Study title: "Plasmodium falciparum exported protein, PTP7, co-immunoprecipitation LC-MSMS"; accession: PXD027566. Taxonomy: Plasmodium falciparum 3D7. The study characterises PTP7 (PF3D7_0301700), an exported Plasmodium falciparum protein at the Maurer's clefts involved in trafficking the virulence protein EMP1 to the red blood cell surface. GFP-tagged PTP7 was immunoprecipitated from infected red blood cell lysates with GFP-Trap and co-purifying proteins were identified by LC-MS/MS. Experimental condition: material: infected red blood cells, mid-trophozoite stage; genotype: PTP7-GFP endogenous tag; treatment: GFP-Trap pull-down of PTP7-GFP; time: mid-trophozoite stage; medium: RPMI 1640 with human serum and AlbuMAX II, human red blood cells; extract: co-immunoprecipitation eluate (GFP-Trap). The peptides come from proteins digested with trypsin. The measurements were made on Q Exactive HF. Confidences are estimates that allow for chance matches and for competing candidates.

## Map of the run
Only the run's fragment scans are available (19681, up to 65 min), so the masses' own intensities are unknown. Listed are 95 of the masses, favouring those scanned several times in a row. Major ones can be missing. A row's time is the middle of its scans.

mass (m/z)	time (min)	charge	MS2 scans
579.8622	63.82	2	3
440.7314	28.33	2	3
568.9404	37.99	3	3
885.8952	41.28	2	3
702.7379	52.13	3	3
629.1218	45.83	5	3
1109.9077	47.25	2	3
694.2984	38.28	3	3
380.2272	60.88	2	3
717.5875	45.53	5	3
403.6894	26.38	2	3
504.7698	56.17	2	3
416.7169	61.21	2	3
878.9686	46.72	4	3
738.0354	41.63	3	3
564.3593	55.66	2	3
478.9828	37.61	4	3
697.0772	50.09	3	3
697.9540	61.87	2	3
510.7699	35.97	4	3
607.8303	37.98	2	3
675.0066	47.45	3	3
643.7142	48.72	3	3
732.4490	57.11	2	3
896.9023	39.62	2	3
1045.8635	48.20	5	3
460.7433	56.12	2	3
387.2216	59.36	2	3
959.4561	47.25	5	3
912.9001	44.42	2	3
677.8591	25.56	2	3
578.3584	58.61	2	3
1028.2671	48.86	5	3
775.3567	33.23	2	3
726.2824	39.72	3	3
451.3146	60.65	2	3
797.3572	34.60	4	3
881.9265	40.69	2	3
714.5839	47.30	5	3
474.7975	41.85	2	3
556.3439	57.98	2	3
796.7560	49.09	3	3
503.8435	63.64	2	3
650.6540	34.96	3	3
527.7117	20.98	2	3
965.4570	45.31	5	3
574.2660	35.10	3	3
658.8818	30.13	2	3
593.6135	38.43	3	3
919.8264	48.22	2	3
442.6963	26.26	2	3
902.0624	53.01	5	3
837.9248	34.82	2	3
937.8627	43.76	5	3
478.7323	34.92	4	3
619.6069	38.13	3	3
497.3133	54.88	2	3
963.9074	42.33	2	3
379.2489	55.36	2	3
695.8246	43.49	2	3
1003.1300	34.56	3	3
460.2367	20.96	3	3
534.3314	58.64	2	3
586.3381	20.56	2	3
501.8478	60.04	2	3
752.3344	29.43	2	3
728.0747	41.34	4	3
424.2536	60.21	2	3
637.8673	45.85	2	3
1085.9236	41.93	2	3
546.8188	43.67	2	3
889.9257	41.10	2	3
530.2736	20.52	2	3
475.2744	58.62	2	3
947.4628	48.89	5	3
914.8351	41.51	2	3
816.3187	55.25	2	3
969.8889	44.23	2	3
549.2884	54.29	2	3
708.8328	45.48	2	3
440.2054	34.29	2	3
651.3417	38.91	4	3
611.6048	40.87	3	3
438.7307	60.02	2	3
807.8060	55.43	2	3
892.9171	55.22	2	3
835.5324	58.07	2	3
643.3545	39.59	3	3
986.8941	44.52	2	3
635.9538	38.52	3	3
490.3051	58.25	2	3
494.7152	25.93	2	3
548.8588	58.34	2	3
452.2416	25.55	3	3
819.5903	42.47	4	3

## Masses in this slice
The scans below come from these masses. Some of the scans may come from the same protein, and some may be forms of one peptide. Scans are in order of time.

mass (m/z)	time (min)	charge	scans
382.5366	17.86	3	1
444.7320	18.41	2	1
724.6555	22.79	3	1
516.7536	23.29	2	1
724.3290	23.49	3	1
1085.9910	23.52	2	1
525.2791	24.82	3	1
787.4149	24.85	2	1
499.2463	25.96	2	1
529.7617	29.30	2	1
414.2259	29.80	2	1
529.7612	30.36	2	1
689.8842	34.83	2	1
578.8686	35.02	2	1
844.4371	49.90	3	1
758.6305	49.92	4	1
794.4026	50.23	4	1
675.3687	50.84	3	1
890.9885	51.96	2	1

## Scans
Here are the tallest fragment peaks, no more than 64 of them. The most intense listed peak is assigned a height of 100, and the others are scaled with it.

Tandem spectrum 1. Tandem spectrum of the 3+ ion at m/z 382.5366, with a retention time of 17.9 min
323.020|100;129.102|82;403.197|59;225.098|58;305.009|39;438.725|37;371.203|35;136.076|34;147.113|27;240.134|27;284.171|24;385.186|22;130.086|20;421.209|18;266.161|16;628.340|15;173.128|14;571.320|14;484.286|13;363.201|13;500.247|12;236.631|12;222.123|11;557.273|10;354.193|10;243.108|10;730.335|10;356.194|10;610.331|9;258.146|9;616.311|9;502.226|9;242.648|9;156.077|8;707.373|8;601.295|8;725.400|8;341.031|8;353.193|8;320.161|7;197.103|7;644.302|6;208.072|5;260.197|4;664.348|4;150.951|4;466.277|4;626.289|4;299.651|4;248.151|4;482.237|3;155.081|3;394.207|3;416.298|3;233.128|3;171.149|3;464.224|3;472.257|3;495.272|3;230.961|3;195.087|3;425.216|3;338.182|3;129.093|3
Match: EKYPGSLSHK
Estimated confidence: 99%
From: hydroxyethylthiazole kinase (PF3D7_1239600, Q8I527)
Fragment annotation: y1-H2O (129.102), y1-NH3 (130.086), imm. Y (136.076), y1 (147.113), PG internal (155.081), SH-CO internal (197.103), SH internal (225.098), b2-H2O (240.134), y4^2 (242.648), b2 (258.146), y2-H2O (266.161), y2 (284.171), LSH internal (338.182), y3-H2O (353.193), y7-H2O^2 (354.193), y7^2 (363.201), y3 (371.203), b3-H2O (403.197), b3 (421.209), SLSH internal (425.216), y4-H2O (466.277), y4 (484.286), b9^2 (500.247), b5-H2O (557.273), y5 (571.320), y6-H2O (610.331), y6 (628.340), b6-H2O (644.302), y7-H2O (707.373), y7 (725.400)

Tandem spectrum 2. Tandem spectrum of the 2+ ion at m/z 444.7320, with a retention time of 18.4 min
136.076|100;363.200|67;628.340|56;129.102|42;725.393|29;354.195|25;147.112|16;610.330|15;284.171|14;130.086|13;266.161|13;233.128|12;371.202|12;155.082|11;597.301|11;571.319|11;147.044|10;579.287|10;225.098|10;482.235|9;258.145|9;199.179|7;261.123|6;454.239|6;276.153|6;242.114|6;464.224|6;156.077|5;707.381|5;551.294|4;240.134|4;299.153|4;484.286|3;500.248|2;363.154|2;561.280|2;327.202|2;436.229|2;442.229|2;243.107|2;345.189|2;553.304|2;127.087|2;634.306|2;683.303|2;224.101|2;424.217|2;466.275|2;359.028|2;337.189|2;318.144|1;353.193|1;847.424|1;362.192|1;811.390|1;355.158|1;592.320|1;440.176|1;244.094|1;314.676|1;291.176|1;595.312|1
Against scan 1, this peptide measures about 257.14 Da lighter. Shared peaks include that scan's y1, y2, y3, y4, y5, y6, y7 and y7^2.
Match: YPGSLSHK
Estimated confidence: 99%
From: hydroxyethylthiazole kinase (PF3D7_1239600, Q8I527)
Fragment annotation: PG-CO internal (127.087), y1-H2O (129.102), y1-NH3 (130.086), imm. Y (136.076), y1 (147.112), PG internal (155.082), PGS-H2O internal (224.101), SH internal (225.098), a2 (233.128), GSL-H2O internal (240.134), PGS internal (242.114), GSL internal (258.145), b2 (261.123), y2-H2O (266.161), y2 (284.171), y6^2 (314.676), b3 (318.144), y3-H2O (353.193), y7-H2O^2 (354.195), y7^2 (363.200), y3 (371.202), PGSLS internal (442.229), y4-H2O (466.275), y4 (484.286), b5-H2O (500.248), y5-H2O (553.304), y5 (571.319), PGSLSH internal (579.287), y6-H2O (610.330), y6 (628.340), y7-H2O (707.381), y7 (725.393)

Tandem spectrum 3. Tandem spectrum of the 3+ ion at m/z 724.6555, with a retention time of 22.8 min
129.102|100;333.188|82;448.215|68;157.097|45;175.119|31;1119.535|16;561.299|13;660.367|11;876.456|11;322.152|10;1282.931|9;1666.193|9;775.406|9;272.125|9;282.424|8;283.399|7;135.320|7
Match: GVDSNNNNTHNETDVIN(deam)SAR
Estimated confidence: 99%
From: hydroxyethylthiazole kinase (PF3D7_1239600, Q8I527)
Fragment annotation: a2 (129.102), b2 (157.097), y1 (175.119), b3 (272.125), y3 (333.188), y4 (448.215), y5 (561.299), y6 (660.367), y10 (1119.535)

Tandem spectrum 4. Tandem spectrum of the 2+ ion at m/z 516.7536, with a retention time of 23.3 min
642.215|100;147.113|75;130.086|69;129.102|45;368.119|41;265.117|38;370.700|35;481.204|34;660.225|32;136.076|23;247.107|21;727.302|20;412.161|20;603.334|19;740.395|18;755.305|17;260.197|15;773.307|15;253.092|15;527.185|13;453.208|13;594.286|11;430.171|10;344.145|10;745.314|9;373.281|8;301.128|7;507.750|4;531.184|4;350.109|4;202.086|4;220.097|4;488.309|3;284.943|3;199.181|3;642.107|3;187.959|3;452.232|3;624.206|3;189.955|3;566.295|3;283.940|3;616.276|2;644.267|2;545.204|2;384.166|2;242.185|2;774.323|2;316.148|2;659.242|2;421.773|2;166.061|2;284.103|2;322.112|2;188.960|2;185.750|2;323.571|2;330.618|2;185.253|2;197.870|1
Match: EYHDDIIK
Estimated confidence: 99%
From: hydroxyethylthiazole kinase (PF3D7_1239600, Q8I527)
Fragment annotation: y1-H2O (129.102), y1-NH3 (130.086), imm. Y (136.076), y1 (147.113), y2-H2O (242.185), HD internal (253.092), y2 (260.197), a2 (265.117), YH internal (301.128), b5^2 (330.618), DDI internal (344.145), HDD internal (368.119), y6^2 (370.700), y3 (373.281), b3-H2O (412.161), b3 (430.171), y7^2 (452.232), HDDI internal (481.204), y4 (488.309), precursor-H2O^2 (507.750), b4-H2O (527.185), YHDD internal (531.184), b4 (545.204), y5 (603.334), b5-H2O (642.215), b5 (660.225), y6 (740.395), a6 (745.314), b6-H2O (755.305), b6 (773.307)

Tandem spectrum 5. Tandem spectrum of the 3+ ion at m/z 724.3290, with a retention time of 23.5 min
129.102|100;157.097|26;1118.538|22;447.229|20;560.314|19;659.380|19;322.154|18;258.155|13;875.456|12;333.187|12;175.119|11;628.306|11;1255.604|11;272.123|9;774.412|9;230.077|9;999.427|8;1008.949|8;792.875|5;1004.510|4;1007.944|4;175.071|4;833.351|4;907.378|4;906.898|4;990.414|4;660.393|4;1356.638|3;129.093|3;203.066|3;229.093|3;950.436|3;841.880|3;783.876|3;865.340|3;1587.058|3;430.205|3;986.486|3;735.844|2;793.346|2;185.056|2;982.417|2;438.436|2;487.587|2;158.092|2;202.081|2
Against scan 3, this peptide measures about 0.98 Da lighter. The peaks in common include that scan's b2, b3, y1 and y3. Moved by the same mass: that scan's y4 to 447.229, y5 to 560.314, y6 to 659.380, y10 to 1118.538.
Match: GVDSNNNNTHNETDVINSAR
Estimated confidence: 99%
From: hydroxyethylthiazole kinase (PF3D7_1239600, Q8I527)
Fragment annotation: a2 (129.102), b2 (157.097), y1-NH3 (158.092), DS-CO internal (175.071), y1 (175.119), DS-H2O internal (185.056), SN internal (202.081), DS internal (203.066), NN internal (229.093), b3 (272.123), y3 (333.187), y4-NH3 (430.205), y4 (447.229), y5 (560.314), y11^2 (628.306), y6 (659.380), y13^2 (735.844), y7 (774.412), y14-H2O^2 (783.876), y14^2 (792.875), y8 (875.456), y16^2 (906.898), y17^2 (950.436), y9-H2O (986.486), b19-NH3^2 (990.414), y18-NH3^2 (999.427), y9 (1004.510), y18^2 (1007.944), y10 (1118.538), y11 (1255.604), y12 (1356.638)

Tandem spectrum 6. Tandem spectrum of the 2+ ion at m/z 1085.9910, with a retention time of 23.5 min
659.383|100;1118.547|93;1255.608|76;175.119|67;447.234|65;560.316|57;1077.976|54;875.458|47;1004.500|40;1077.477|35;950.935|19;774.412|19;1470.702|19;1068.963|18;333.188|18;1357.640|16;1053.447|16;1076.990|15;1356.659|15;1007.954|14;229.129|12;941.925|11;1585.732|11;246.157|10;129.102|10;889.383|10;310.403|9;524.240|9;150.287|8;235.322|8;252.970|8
The same neutral mass as scan 5, at another charge and at about the same time. The peaks in common include that scan's y6, y7, y8, y9, y10, y11, y12 and y18^2.
Match: GVDSNNNNTHNETDVINSAR
Estimated confidence: 99%
From: hydroxyethylthiazole kinase (PF3D7_1239600, Q8I527)
Fragment annotation: a2 (129.102), y1 (175.119), y2-NH3 (229.129), y2 (246.157), y3 (333.188), y4 (447.234), y5 (560.316), y6 (659.383), y7 (774.412), y8 (875.458), y17-NH3^2 (941.925), y9 (1004.500), y18^2 (1007.954), b10 (1053.447), precursor-H2O^2 (1076.990), precursor-NH3^2 (1077.477), precursor-NH3^2 13C (1077.976), y10 (1118.547), y11 (1255.608), y12 (1356.659), y13 (1470.702)

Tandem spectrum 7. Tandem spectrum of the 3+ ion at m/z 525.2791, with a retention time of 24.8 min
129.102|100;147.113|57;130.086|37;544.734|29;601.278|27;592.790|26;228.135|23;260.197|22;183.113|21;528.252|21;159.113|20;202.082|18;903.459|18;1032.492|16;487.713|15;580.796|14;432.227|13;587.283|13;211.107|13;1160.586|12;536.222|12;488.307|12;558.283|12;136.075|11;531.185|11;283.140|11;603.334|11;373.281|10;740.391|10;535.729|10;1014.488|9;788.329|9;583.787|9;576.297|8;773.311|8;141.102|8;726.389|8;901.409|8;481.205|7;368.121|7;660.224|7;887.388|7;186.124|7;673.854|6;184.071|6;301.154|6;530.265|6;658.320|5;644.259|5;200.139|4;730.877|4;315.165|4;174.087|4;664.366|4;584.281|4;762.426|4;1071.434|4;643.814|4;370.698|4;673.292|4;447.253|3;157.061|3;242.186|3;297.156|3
Against scan 4, the neutral mass is about 541.32 Da heavier. Recurring here: scan 4's y1, y2, y3, y4, y5, y6 and y6^2. Moved by the same mass, divided by the ion's charge: that scan's b5^2 to 601.278 (b10^2 here).
Match: INSVKEYHDDIIK
Estimated confidence: 99%
From: hydroxyethylthiazole kinase (PF3D7_1239600, Q8I527)
Fragment annotation: y1-H2O (129.102), y1-NH3 (130.086), imm. Y (136.075), y1 (147.113), NS-CO internal (174.087), NS-H2O internal (184.071), a2 (200.139), NS internal (202.082), b2-NH3 (211.107), b2 (228.135), y2-H2O (242.186), y2 (260.197), b3-H2O (297.156), b3 (315.165), HDD internal (368.121), y6^2 (370.698), y3 (373.281), HDDI internal (481.205), y4 (488.307), YHDD internal (531.185), y9^2 (580.796), b10^2 (601.278), y5 (603.334), y11^2 (673.854), y12^2 (730.877), y6 (740.391), y7 (903.459), y8-H2O (1014.488), y8 (1032.492), y9 (1160.586)

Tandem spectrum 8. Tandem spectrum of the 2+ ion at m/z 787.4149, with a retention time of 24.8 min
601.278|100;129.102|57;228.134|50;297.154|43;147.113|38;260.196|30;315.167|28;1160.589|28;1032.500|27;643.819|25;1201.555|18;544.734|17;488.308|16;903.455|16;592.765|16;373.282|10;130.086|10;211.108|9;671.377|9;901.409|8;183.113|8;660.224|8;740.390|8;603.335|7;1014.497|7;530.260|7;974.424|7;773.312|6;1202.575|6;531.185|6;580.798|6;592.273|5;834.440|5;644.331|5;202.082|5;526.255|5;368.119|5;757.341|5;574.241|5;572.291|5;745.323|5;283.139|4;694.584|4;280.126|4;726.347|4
The same neutral mass as scan 7, in a different charge state and at about the same time. Recurring here: scan 7's y3, y4, y5, y6, y7, y8, y9 and y9^2.
Match: INSVKEYHDDIIK
Estimated confidence: 99%
From: hydroxyethylthiazole kinase (PF3D7_1239600, Q8I527)
Fragment annotation: y1-H2O (129.102), y1-NH3 (130.086), y1 (147.113), NS internal (202.082), b2-NH3 (211.108), b2 (228.134), y2 (260.196), b3-H2O (297.154), b3 (315.167), HDD internal (368.119), y3 (373.282), y4 (488.308), YHDD internal (531.185), y9-NH3^2 (572.291), y9^2 (580.798), b10-H2O^2 (592.273), b10-NH3^2 (592.765), b10^2 (601.278), y5 (603.335), b6 (671.377), y6 (740.390), b7 (834.440), y7 (903.455), y8-H2O (1014.497), y8 (1032.500), y9 (1160.589), b10 (1201.555)

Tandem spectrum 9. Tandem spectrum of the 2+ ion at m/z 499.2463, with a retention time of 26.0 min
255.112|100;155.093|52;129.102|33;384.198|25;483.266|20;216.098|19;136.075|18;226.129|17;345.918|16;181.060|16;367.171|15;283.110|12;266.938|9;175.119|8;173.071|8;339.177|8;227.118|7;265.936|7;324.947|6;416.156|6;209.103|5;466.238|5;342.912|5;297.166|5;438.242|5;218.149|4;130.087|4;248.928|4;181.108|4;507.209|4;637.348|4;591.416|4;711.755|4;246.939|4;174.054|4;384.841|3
Match: unassigned

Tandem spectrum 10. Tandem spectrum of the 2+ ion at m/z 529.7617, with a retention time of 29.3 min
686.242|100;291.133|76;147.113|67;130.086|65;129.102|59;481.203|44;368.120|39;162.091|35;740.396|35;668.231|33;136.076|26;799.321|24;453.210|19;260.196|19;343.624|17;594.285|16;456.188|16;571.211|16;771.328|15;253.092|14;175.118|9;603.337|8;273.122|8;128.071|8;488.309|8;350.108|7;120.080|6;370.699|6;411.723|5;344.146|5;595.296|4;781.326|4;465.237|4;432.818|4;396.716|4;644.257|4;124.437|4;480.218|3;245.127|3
Against scan 4, this peptide measures about 26.02 Da heavier. Recurring here: scan 4's y1, y2, y4, y5, y6 and y6^2. Shifted by that mass, divided by the ion's charge: scan 4's b3 to 456.188, b4 to 571.211, b5 to 686.242, b5^2 to 343.624, b6 to 799.321.
Match: (+26)-EYHDDIIK
Estimated confidence: 70%
From: hydroxyethylthiazole kinase (PF3D7_1239600, Q8I527), if the peptide is right
Fragment annotation: a1 (128.071), y1-H2O (129.102), y1-NH3 (130.086), imm. Y (136.076), y1 (147.113), HD internal (253.092), y2 (260.196), a2 (291.133), b5^2 (343.624), DDI internal (344.146), HDD internal (368.120), y6^2 (370.699), b3 (456.188), HDDI internal (481.203), y4 (488.309), b4 (571.211), y5 (603.337), b5-H2O (668.231), b5 (686.242), y6 (740.396), a6 (771.328), b6-H2O (781.326), b6 (799.321)

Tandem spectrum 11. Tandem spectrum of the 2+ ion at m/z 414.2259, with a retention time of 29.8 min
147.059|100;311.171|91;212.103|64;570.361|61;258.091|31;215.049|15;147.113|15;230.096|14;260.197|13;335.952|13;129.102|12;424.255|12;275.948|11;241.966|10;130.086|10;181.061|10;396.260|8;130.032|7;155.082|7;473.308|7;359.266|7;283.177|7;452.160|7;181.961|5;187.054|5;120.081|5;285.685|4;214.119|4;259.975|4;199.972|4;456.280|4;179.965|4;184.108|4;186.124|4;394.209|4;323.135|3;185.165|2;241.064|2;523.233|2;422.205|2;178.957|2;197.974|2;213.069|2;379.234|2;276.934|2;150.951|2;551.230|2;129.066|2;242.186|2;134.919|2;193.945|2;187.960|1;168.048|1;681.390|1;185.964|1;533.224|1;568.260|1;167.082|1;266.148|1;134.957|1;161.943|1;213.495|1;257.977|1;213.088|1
Match: (+26)-CQPNVIK
Estimated confidence: 75%
From: hydroxyethylthiazole kinase (PF3D7_1239600, Q8I527), if the peptide is right
Fragment annotation: y1-H2O (129.102), b1 (130.032), y1-NH3 (130.086), y1 (147.113), a2 (230.096), b2-NH3 (241.064), y2-H2O (242.186), b2 (258.091), y2 (260.197), y5^2 (285.685), PNV internal (311.171), y3 (359.266), PNVI internal (424.255), b4-NH3 (452.160), y4-NH3 (456.280), y4 (473.308), b5-NH3 (551.230), b5 (568.260), y5 (570.361), y6-NH3 (681.390)

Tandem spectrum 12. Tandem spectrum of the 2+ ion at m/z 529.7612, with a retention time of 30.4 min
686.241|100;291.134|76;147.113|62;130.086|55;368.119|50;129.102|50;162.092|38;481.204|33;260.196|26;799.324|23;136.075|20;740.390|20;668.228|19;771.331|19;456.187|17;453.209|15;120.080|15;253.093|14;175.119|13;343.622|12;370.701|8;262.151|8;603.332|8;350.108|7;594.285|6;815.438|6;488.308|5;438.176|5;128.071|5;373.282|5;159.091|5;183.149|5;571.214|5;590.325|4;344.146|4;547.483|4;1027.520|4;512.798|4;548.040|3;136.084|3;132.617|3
Compared with scan 4, this peptide measures about 26.02 Da heavier. Shared peaks include scan 4's y1, y2, y3, y4, y5, y6 and y6^2. Shifted by that mass, divided by the ion's charge: that scan's b3 to 456.187, b4 to 571.214, b5 to 686.241, b5^2 to 343.622, b6 to 799.324.
Match: (+26)-EYHDDIIK
Estimated confidence: 80%
From: hydroxyethylthiazole kinase (PF3D7_1239600, Q8I527), if the peptide is right
Fragment annotation: a1 (128.071), y1-H2O (129.102), y1-NH3 (130.086), imm. Y (136.075), y1 (147.113), HD internal (253.093), y2 (260.196), a2 (291.134), b5^2 (343.622), DDI internal (344.146), HDD internal (368.119), y6^2 (370.701), y3 (373.282), b3-H2O (438.176), b3 (456.187), HDDI internal (481.204), y4 (488.308), b4 (571.214), y5 (603.332), b5-H2O (668.228), b5 (686.241), y6 (740.390), a6 (771.331), b6 (799.324)

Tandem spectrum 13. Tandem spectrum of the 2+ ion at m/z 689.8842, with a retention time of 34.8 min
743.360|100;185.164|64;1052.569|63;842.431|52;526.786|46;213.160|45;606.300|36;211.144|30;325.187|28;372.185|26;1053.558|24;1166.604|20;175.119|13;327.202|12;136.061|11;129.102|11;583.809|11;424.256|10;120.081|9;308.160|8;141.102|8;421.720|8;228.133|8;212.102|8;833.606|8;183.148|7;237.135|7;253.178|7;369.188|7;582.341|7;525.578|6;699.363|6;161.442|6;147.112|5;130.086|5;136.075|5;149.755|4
Match: VINPLVHCITNR
Estimated confidence: 99%
From: hydroxyethylthiazole kinase (PF3D7_1239600, Q8I527)
Fragment annotation: y1 (175.119), PL-CO internal (183.148), a2 (185.164), PL internal (211.144), NP internal (212.102), b2 (213.160), IN internal (228.133), VH internal (237.135), INP internal (325.187), b3 (327.202), y6^2 (372.185), y7^2 (421.720), b4 (424.256), y9^2 (526.786), y10^2 (583.809), y5 (606.300), y6 (743.360), y7 (842.431), y9 (1052.569), y10 (1166.604)

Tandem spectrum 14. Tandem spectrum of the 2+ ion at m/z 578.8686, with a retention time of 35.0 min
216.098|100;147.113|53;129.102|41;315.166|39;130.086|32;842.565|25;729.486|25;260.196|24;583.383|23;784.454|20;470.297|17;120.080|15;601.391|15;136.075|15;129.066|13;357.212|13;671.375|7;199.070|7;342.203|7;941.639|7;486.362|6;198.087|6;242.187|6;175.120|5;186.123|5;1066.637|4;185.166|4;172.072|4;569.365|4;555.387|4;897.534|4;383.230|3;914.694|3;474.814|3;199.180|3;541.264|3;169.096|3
Match: TNVIKDIILK
Estimated confidence: 99%
From: hydroxyethylthiazole kinase (PF3D7_1239600, Q8I527)
Fragment annotation: y1-H2O (129.102), y1-NH3 (130.086), y1 (147.113), b2-H2O (198.087), b2-NH3 (199.070), b2 (216.098), y2-H2O (242.187), y2 (260.196), b3 (315.166), DII internal (342.203), IKD internal (357.212), IKDI internal (470.297), y4 (486.362), y5-H2O (583.383), y5 (601.391), b6 (671.375), y6 (729.486), b7 (784.454), y7 (842.565), b8 (897.534), y8 (941.639)

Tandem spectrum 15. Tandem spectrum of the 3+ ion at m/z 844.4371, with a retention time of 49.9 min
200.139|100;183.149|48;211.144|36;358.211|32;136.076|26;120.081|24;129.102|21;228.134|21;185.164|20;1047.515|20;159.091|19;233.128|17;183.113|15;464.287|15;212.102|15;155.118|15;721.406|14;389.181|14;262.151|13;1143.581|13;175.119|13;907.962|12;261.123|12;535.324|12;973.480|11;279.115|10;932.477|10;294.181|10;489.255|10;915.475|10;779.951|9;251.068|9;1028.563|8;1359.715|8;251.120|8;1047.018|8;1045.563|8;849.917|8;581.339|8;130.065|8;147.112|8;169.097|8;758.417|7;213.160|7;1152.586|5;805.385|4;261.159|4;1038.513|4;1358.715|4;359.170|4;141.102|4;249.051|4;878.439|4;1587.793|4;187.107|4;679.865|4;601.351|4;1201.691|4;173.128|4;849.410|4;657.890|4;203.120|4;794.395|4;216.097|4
Match: NIPLFMVQNDSKDLGHWAGLFK isolated at M+1
Estimated confidence: 99%
From: Small ribosomal subunit protein eS12 (RPS12, O97249)
Fragment annotation: imm. F (120.081), y1-H2O (129.102), y1 (147.112), imm. W (159.091), a2 (200.139), b2 (228.134), y2 (294.181), PLF internal (358.211), y4 (464.287), PLFM internal (489.255), y5 (535.324), y12^2 (679.865), y6 (721.406), y14^2 (794.395), y15-NH3^2 (849.917), y16^2 (907.962), y8 (915.475), y17^2 (973.480), y9 (1028.563), y18-NH3^2 (1038.513), y18^2 (1047.018), y18^2 13C (1047.515), y10 (1143.581), y12 (1358.715), y12 13C (1359.715), y14 (1587.793)

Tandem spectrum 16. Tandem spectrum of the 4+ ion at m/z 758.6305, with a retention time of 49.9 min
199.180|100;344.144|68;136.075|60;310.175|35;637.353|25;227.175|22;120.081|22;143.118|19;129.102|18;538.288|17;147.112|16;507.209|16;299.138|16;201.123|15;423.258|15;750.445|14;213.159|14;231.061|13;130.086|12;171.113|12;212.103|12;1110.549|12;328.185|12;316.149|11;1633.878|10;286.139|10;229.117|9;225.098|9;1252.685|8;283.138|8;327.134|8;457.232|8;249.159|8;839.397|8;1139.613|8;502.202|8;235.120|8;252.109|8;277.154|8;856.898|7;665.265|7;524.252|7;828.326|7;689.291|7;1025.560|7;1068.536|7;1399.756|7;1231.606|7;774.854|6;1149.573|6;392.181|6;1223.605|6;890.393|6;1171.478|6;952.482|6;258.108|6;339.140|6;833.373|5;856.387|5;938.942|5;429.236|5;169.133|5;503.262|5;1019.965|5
Match: IIDDIYYYSHNPHFLNFQIVDIYK isolated at M+1
Estimated confidence: 55%
Runners-up: IIDDIYYYSHN(deam)PHFLNFQIVDIYK, 30%
From: hydroxyethylthiazole kinase (PF3D7_1239600, Q8I527)
Fragment annotation (first sequence): imm. F (120.081), y1-H2O (129.102), y1-NH3 (130.086), imm. Y (136.075), y1 (147.112), a2 (199.180), ID-CO internal (201.123), NP internal (212.103), IV internal (213.159), SH internal (225.098), b2 (227.175), ID internal (229.117), DD internal (231.061), PH internal (235.120), IY-CO internal (249.159), HN internal (252.109), IY internal (277.154), YY-CO internal (299.138), y2 (310.175), YY internal (327.134), IVD internal (328.185), SHN internal (339.140), IDD internal (344.144), DIY internal (392.181), y3 (423.258), a4 (429.236), b4 (457.232), YSHN internal (502.202), LNFQ internal (503.262), DDIY internal (507.209), y4 (538.288), y5 (637.353), y6 (750.445), y8 (1025.560), y9 (1139.613), y18^2 (1149.573), y10 (1252.685), y11 (1399.756), y13 (1633.878)

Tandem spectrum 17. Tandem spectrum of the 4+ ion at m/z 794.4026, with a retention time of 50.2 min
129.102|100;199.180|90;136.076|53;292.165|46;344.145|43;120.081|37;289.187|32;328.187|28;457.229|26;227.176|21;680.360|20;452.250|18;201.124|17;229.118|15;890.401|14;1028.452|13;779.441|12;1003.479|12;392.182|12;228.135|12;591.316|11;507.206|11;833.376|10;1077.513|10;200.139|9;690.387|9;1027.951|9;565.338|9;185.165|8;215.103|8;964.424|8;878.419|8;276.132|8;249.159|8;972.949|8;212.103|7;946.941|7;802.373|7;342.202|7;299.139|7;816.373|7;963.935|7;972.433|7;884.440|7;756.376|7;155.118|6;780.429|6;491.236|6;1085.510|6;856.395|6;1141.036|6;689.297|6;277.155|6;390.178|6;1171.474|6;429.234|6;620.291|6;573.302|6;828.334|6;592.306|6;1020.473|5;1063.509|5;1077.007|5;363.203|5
Match: IIDDIYYYSHNPHFLNFQIVDIYKAA isolated at M+2
Estimated confidence: 90%
From: hydroxyethylthiazole kinase (PF3D7_1239600, Q8I527)
Fragment annotation: imm. F (120.081), imm. Y (136.076), a2 (199.180), b2 (227.176), y3 (289.187), IVD internal (328.187), b3 (342.202), IDD internal (344.145), YKA internal (363.203), NFQ internal (390.178), DIY internal (392.182), a4 (429.234), y4 (452.250), b4 (457.229), DDIY internal (507.206), y5 (565.338), y6 (680.360), b13^2 (816.373), b16^2 (1003.479), b17^2 (1077.007), b17^2 13C (1077.513), b18^2 (1141.036)

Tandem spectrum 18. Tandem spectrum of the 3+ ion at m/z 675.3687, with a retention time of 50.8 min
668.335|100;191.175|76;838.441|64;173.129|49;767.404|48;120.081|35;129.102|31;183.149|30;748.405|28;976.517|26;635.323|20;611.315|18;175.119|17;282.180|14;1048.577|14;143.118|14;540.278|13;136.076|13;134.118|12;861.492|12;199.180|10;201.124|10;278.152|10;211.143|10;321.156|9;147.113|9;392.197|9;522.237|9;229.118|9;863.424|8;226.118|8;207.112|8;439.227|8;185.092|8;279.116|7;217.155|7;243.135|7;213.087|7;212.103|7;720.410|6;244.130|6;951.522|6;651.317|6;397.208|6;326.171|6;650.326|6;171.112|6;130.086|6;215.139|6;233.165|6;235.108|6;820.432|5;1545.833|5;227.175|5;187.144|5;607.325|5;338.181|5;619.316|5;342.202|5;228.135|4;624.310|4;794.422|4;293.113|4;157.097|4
Match: DKFMLIIDPIAVGATTYR
Estimated confidence: 99%
From: hydroxyethylthiazole kinase (PF3D7_1239600, Q8I527)
Fragment annotation: imm. F (120.081), VG-CO internal (129.102), imm. Y (136.076), AV-CO internal (143.118), VG internal (157.097), AV internal (171.112), y1 (175.119), PI-CO internal (183.149), DP-CO internal (185.092), LI-CO internal (199.180), ID-CO internal (201.124), PI internal (211.143), DP internal (213.087), b2-H2O (226.118), LI internal (227.175), AVG internal (228.135), ID internal (229.118), b2 (244.130), FM internal (279.116), PIA internal (282.180), y2-NH3 (321.156), IDP internal (326.171), y2 (338.181), IID internal (342.202), FML internal (392.197), DPIA internal (397.208), y3 (439.227), b4 (522.237), y4 (540.278), a5 (607.325), y5 (611.315), b5 (635.323), y6-H2O (650.326), y6-NH3 (651.317), y6 (668.335), a6 (720.410), b6 (748.405), y7 (767.404), y8-H2O (820.432), y8 (838.441), b7 (861.492), y9 (951.522), b8 (976.517), y10 (1048.577)

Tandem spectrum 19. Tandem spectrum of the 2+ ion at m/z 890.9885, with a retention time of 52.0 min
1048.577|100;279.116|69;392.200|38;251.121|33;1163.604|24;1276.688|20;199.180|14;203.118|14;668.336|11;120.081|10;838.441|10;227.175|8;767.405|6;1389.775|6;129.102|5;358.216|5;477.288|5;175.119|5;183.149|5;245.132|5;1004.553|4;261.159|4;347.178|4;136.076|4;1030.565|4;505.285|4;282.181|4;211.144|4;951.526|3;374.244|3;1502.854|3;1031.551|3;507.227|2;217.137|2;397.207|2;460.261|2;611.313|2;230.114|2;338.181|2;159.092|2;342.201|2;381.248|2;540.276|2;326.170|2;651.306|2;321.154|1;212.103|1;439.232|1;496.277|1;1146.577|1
Against scan 18, the neutral mass is about 243.12 Da lighter. Shared peaks include that scan's y3, y4, y5, y6, y7, y8, y9 and y10. Shifted by that mass: that scan's b4 to 279.116 (b2 here), b5 to 392.200 (b3 here), b6 to 505.285 (b4 here).
Match: FMLIIDPIAVGATTYR
Estimated confidence: 99%
From: hydroxyethylthiazole kinase (PF3D7_1239600, Q8I527)
Fragment annotation: imm. F (120.081), imm. Y (136.076), y1 (175.119), PI-CO internal (183.149), LI-CO internal (199.180), PI internal (211.144), GAT-H2O internal (212.103), ML-CO internal (217.137), LI internal (227.175), GAT internal (230.114), ML internal (245.132), a2 (251.121), b2 (279.116), PIA internal (282.181), y2-NH3 (321.154), IDP internal (326.170), y2 (338.181), IID internal (342.201), MLI internal (358.216), PIAV internal (381.248), b3 (392.200), DPIA internal (397.207), y3 (439.232), a4 (477.288), b4 (505.285), y4 (540.276), y5 (611.313), y6-NH3 (651.306), y6 (668.336), y7 (767.405), y8 (838.441), y9 (951.526), y10-H2O (1030.565), y10-NH3 (1031.551), y10 (1048.577), y11-NH3 (1146.577), y11 (1163.604), y12 (1276.688), y13 (1389.775), y14 (1502.854)

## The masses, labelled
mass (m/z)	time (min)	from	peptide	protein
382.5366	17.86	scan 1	EKYPGSLSHK	hydroxyethylthiazole kinase (Q8I527)
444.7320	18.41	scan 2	YPGSLSHK	hydroxyethylthiazole kinase (Q8I527)
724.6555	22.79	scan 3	GVDSNNNNTHNETDVIN(deam)SAR	hydroxyethylthiazole kinase (Q8I527)
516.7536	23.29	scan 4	EYHDDIIK	hydroxyethylthiazole kinase (Q8I527)
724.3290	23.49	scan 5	GVDSNNNNTHNETDVINSAR	hydroxyethylthiazole kinase (Q8I527)
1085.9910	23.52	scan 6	GVDSNNNNTHNETDVINSAR	hydroxyethylthiazole kinase (Q8I527)
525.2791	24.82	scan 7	INSVKEYHDDIIK	hydroxyethylthiazole kinase (Q8I527)
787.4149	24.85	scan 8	INSVKEYHDDIIK	hydroxyethylthiazole kinase (Q8I527)
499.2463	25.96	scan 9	unassigned	-
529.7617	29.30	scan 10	(+26)-EYHDDIIK (uncertain)	hydroxyethylthiazole kinase (Q8I527), if the peptide is right
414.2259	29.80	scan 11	(+26)-CQPNVIK (uncertain)	hydroxyethylthiazole kinase (Q8I527), if the peptide is right
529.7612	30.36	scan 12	(+26)-EYHDDIIK (uncertain)	hydroxyethylthiazole kinase (Q8I527), if the peptide is right
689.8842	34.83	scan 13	VINPLVHCITNR	hydroxyethylthiazole kinase (Q8I527)
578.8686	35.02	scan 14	TNVIKDIILK	hydroxyethylthiazole kinase (Q8I527)
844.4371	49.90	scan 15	NIPLFMVQNDSKDLGHWAGLFK isolated at M+1	RPS12
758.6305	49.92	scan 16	IIDDIYYYSHNPHFLNFQIVDIYK isolated at M+1 (uncertain)	hydroxyethylthiazole kinase (Q8I527)
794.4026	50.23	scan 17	IIDDIYYYSHNPHFLNFQIVDIYKAA isolated at M+2	hydroxyethylthiazole kinase (Q8I527)
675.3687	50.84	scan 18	DKFMLIIDPIAVGATTYR	hydroxyethylthiazole kinase (Q8I527)
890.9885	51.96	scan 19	FMLIIDPIAVGATTYR	hydroxyethylthiazole kinase (Q8I527)

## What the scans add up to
- Scans 1, 2, 3, 4, 5, 6, 7, 8, 13, 14, 16, 17, 18 and 19: 11 peptides of hydroxyethylthiazole kinase (PF3D7_1239600, Q8I527). These scans cover residues 19-31, 38-49, 112-139, 164-183 and 267-302 of its 302 residues. Scans 10, 11 and 12 may belong here too.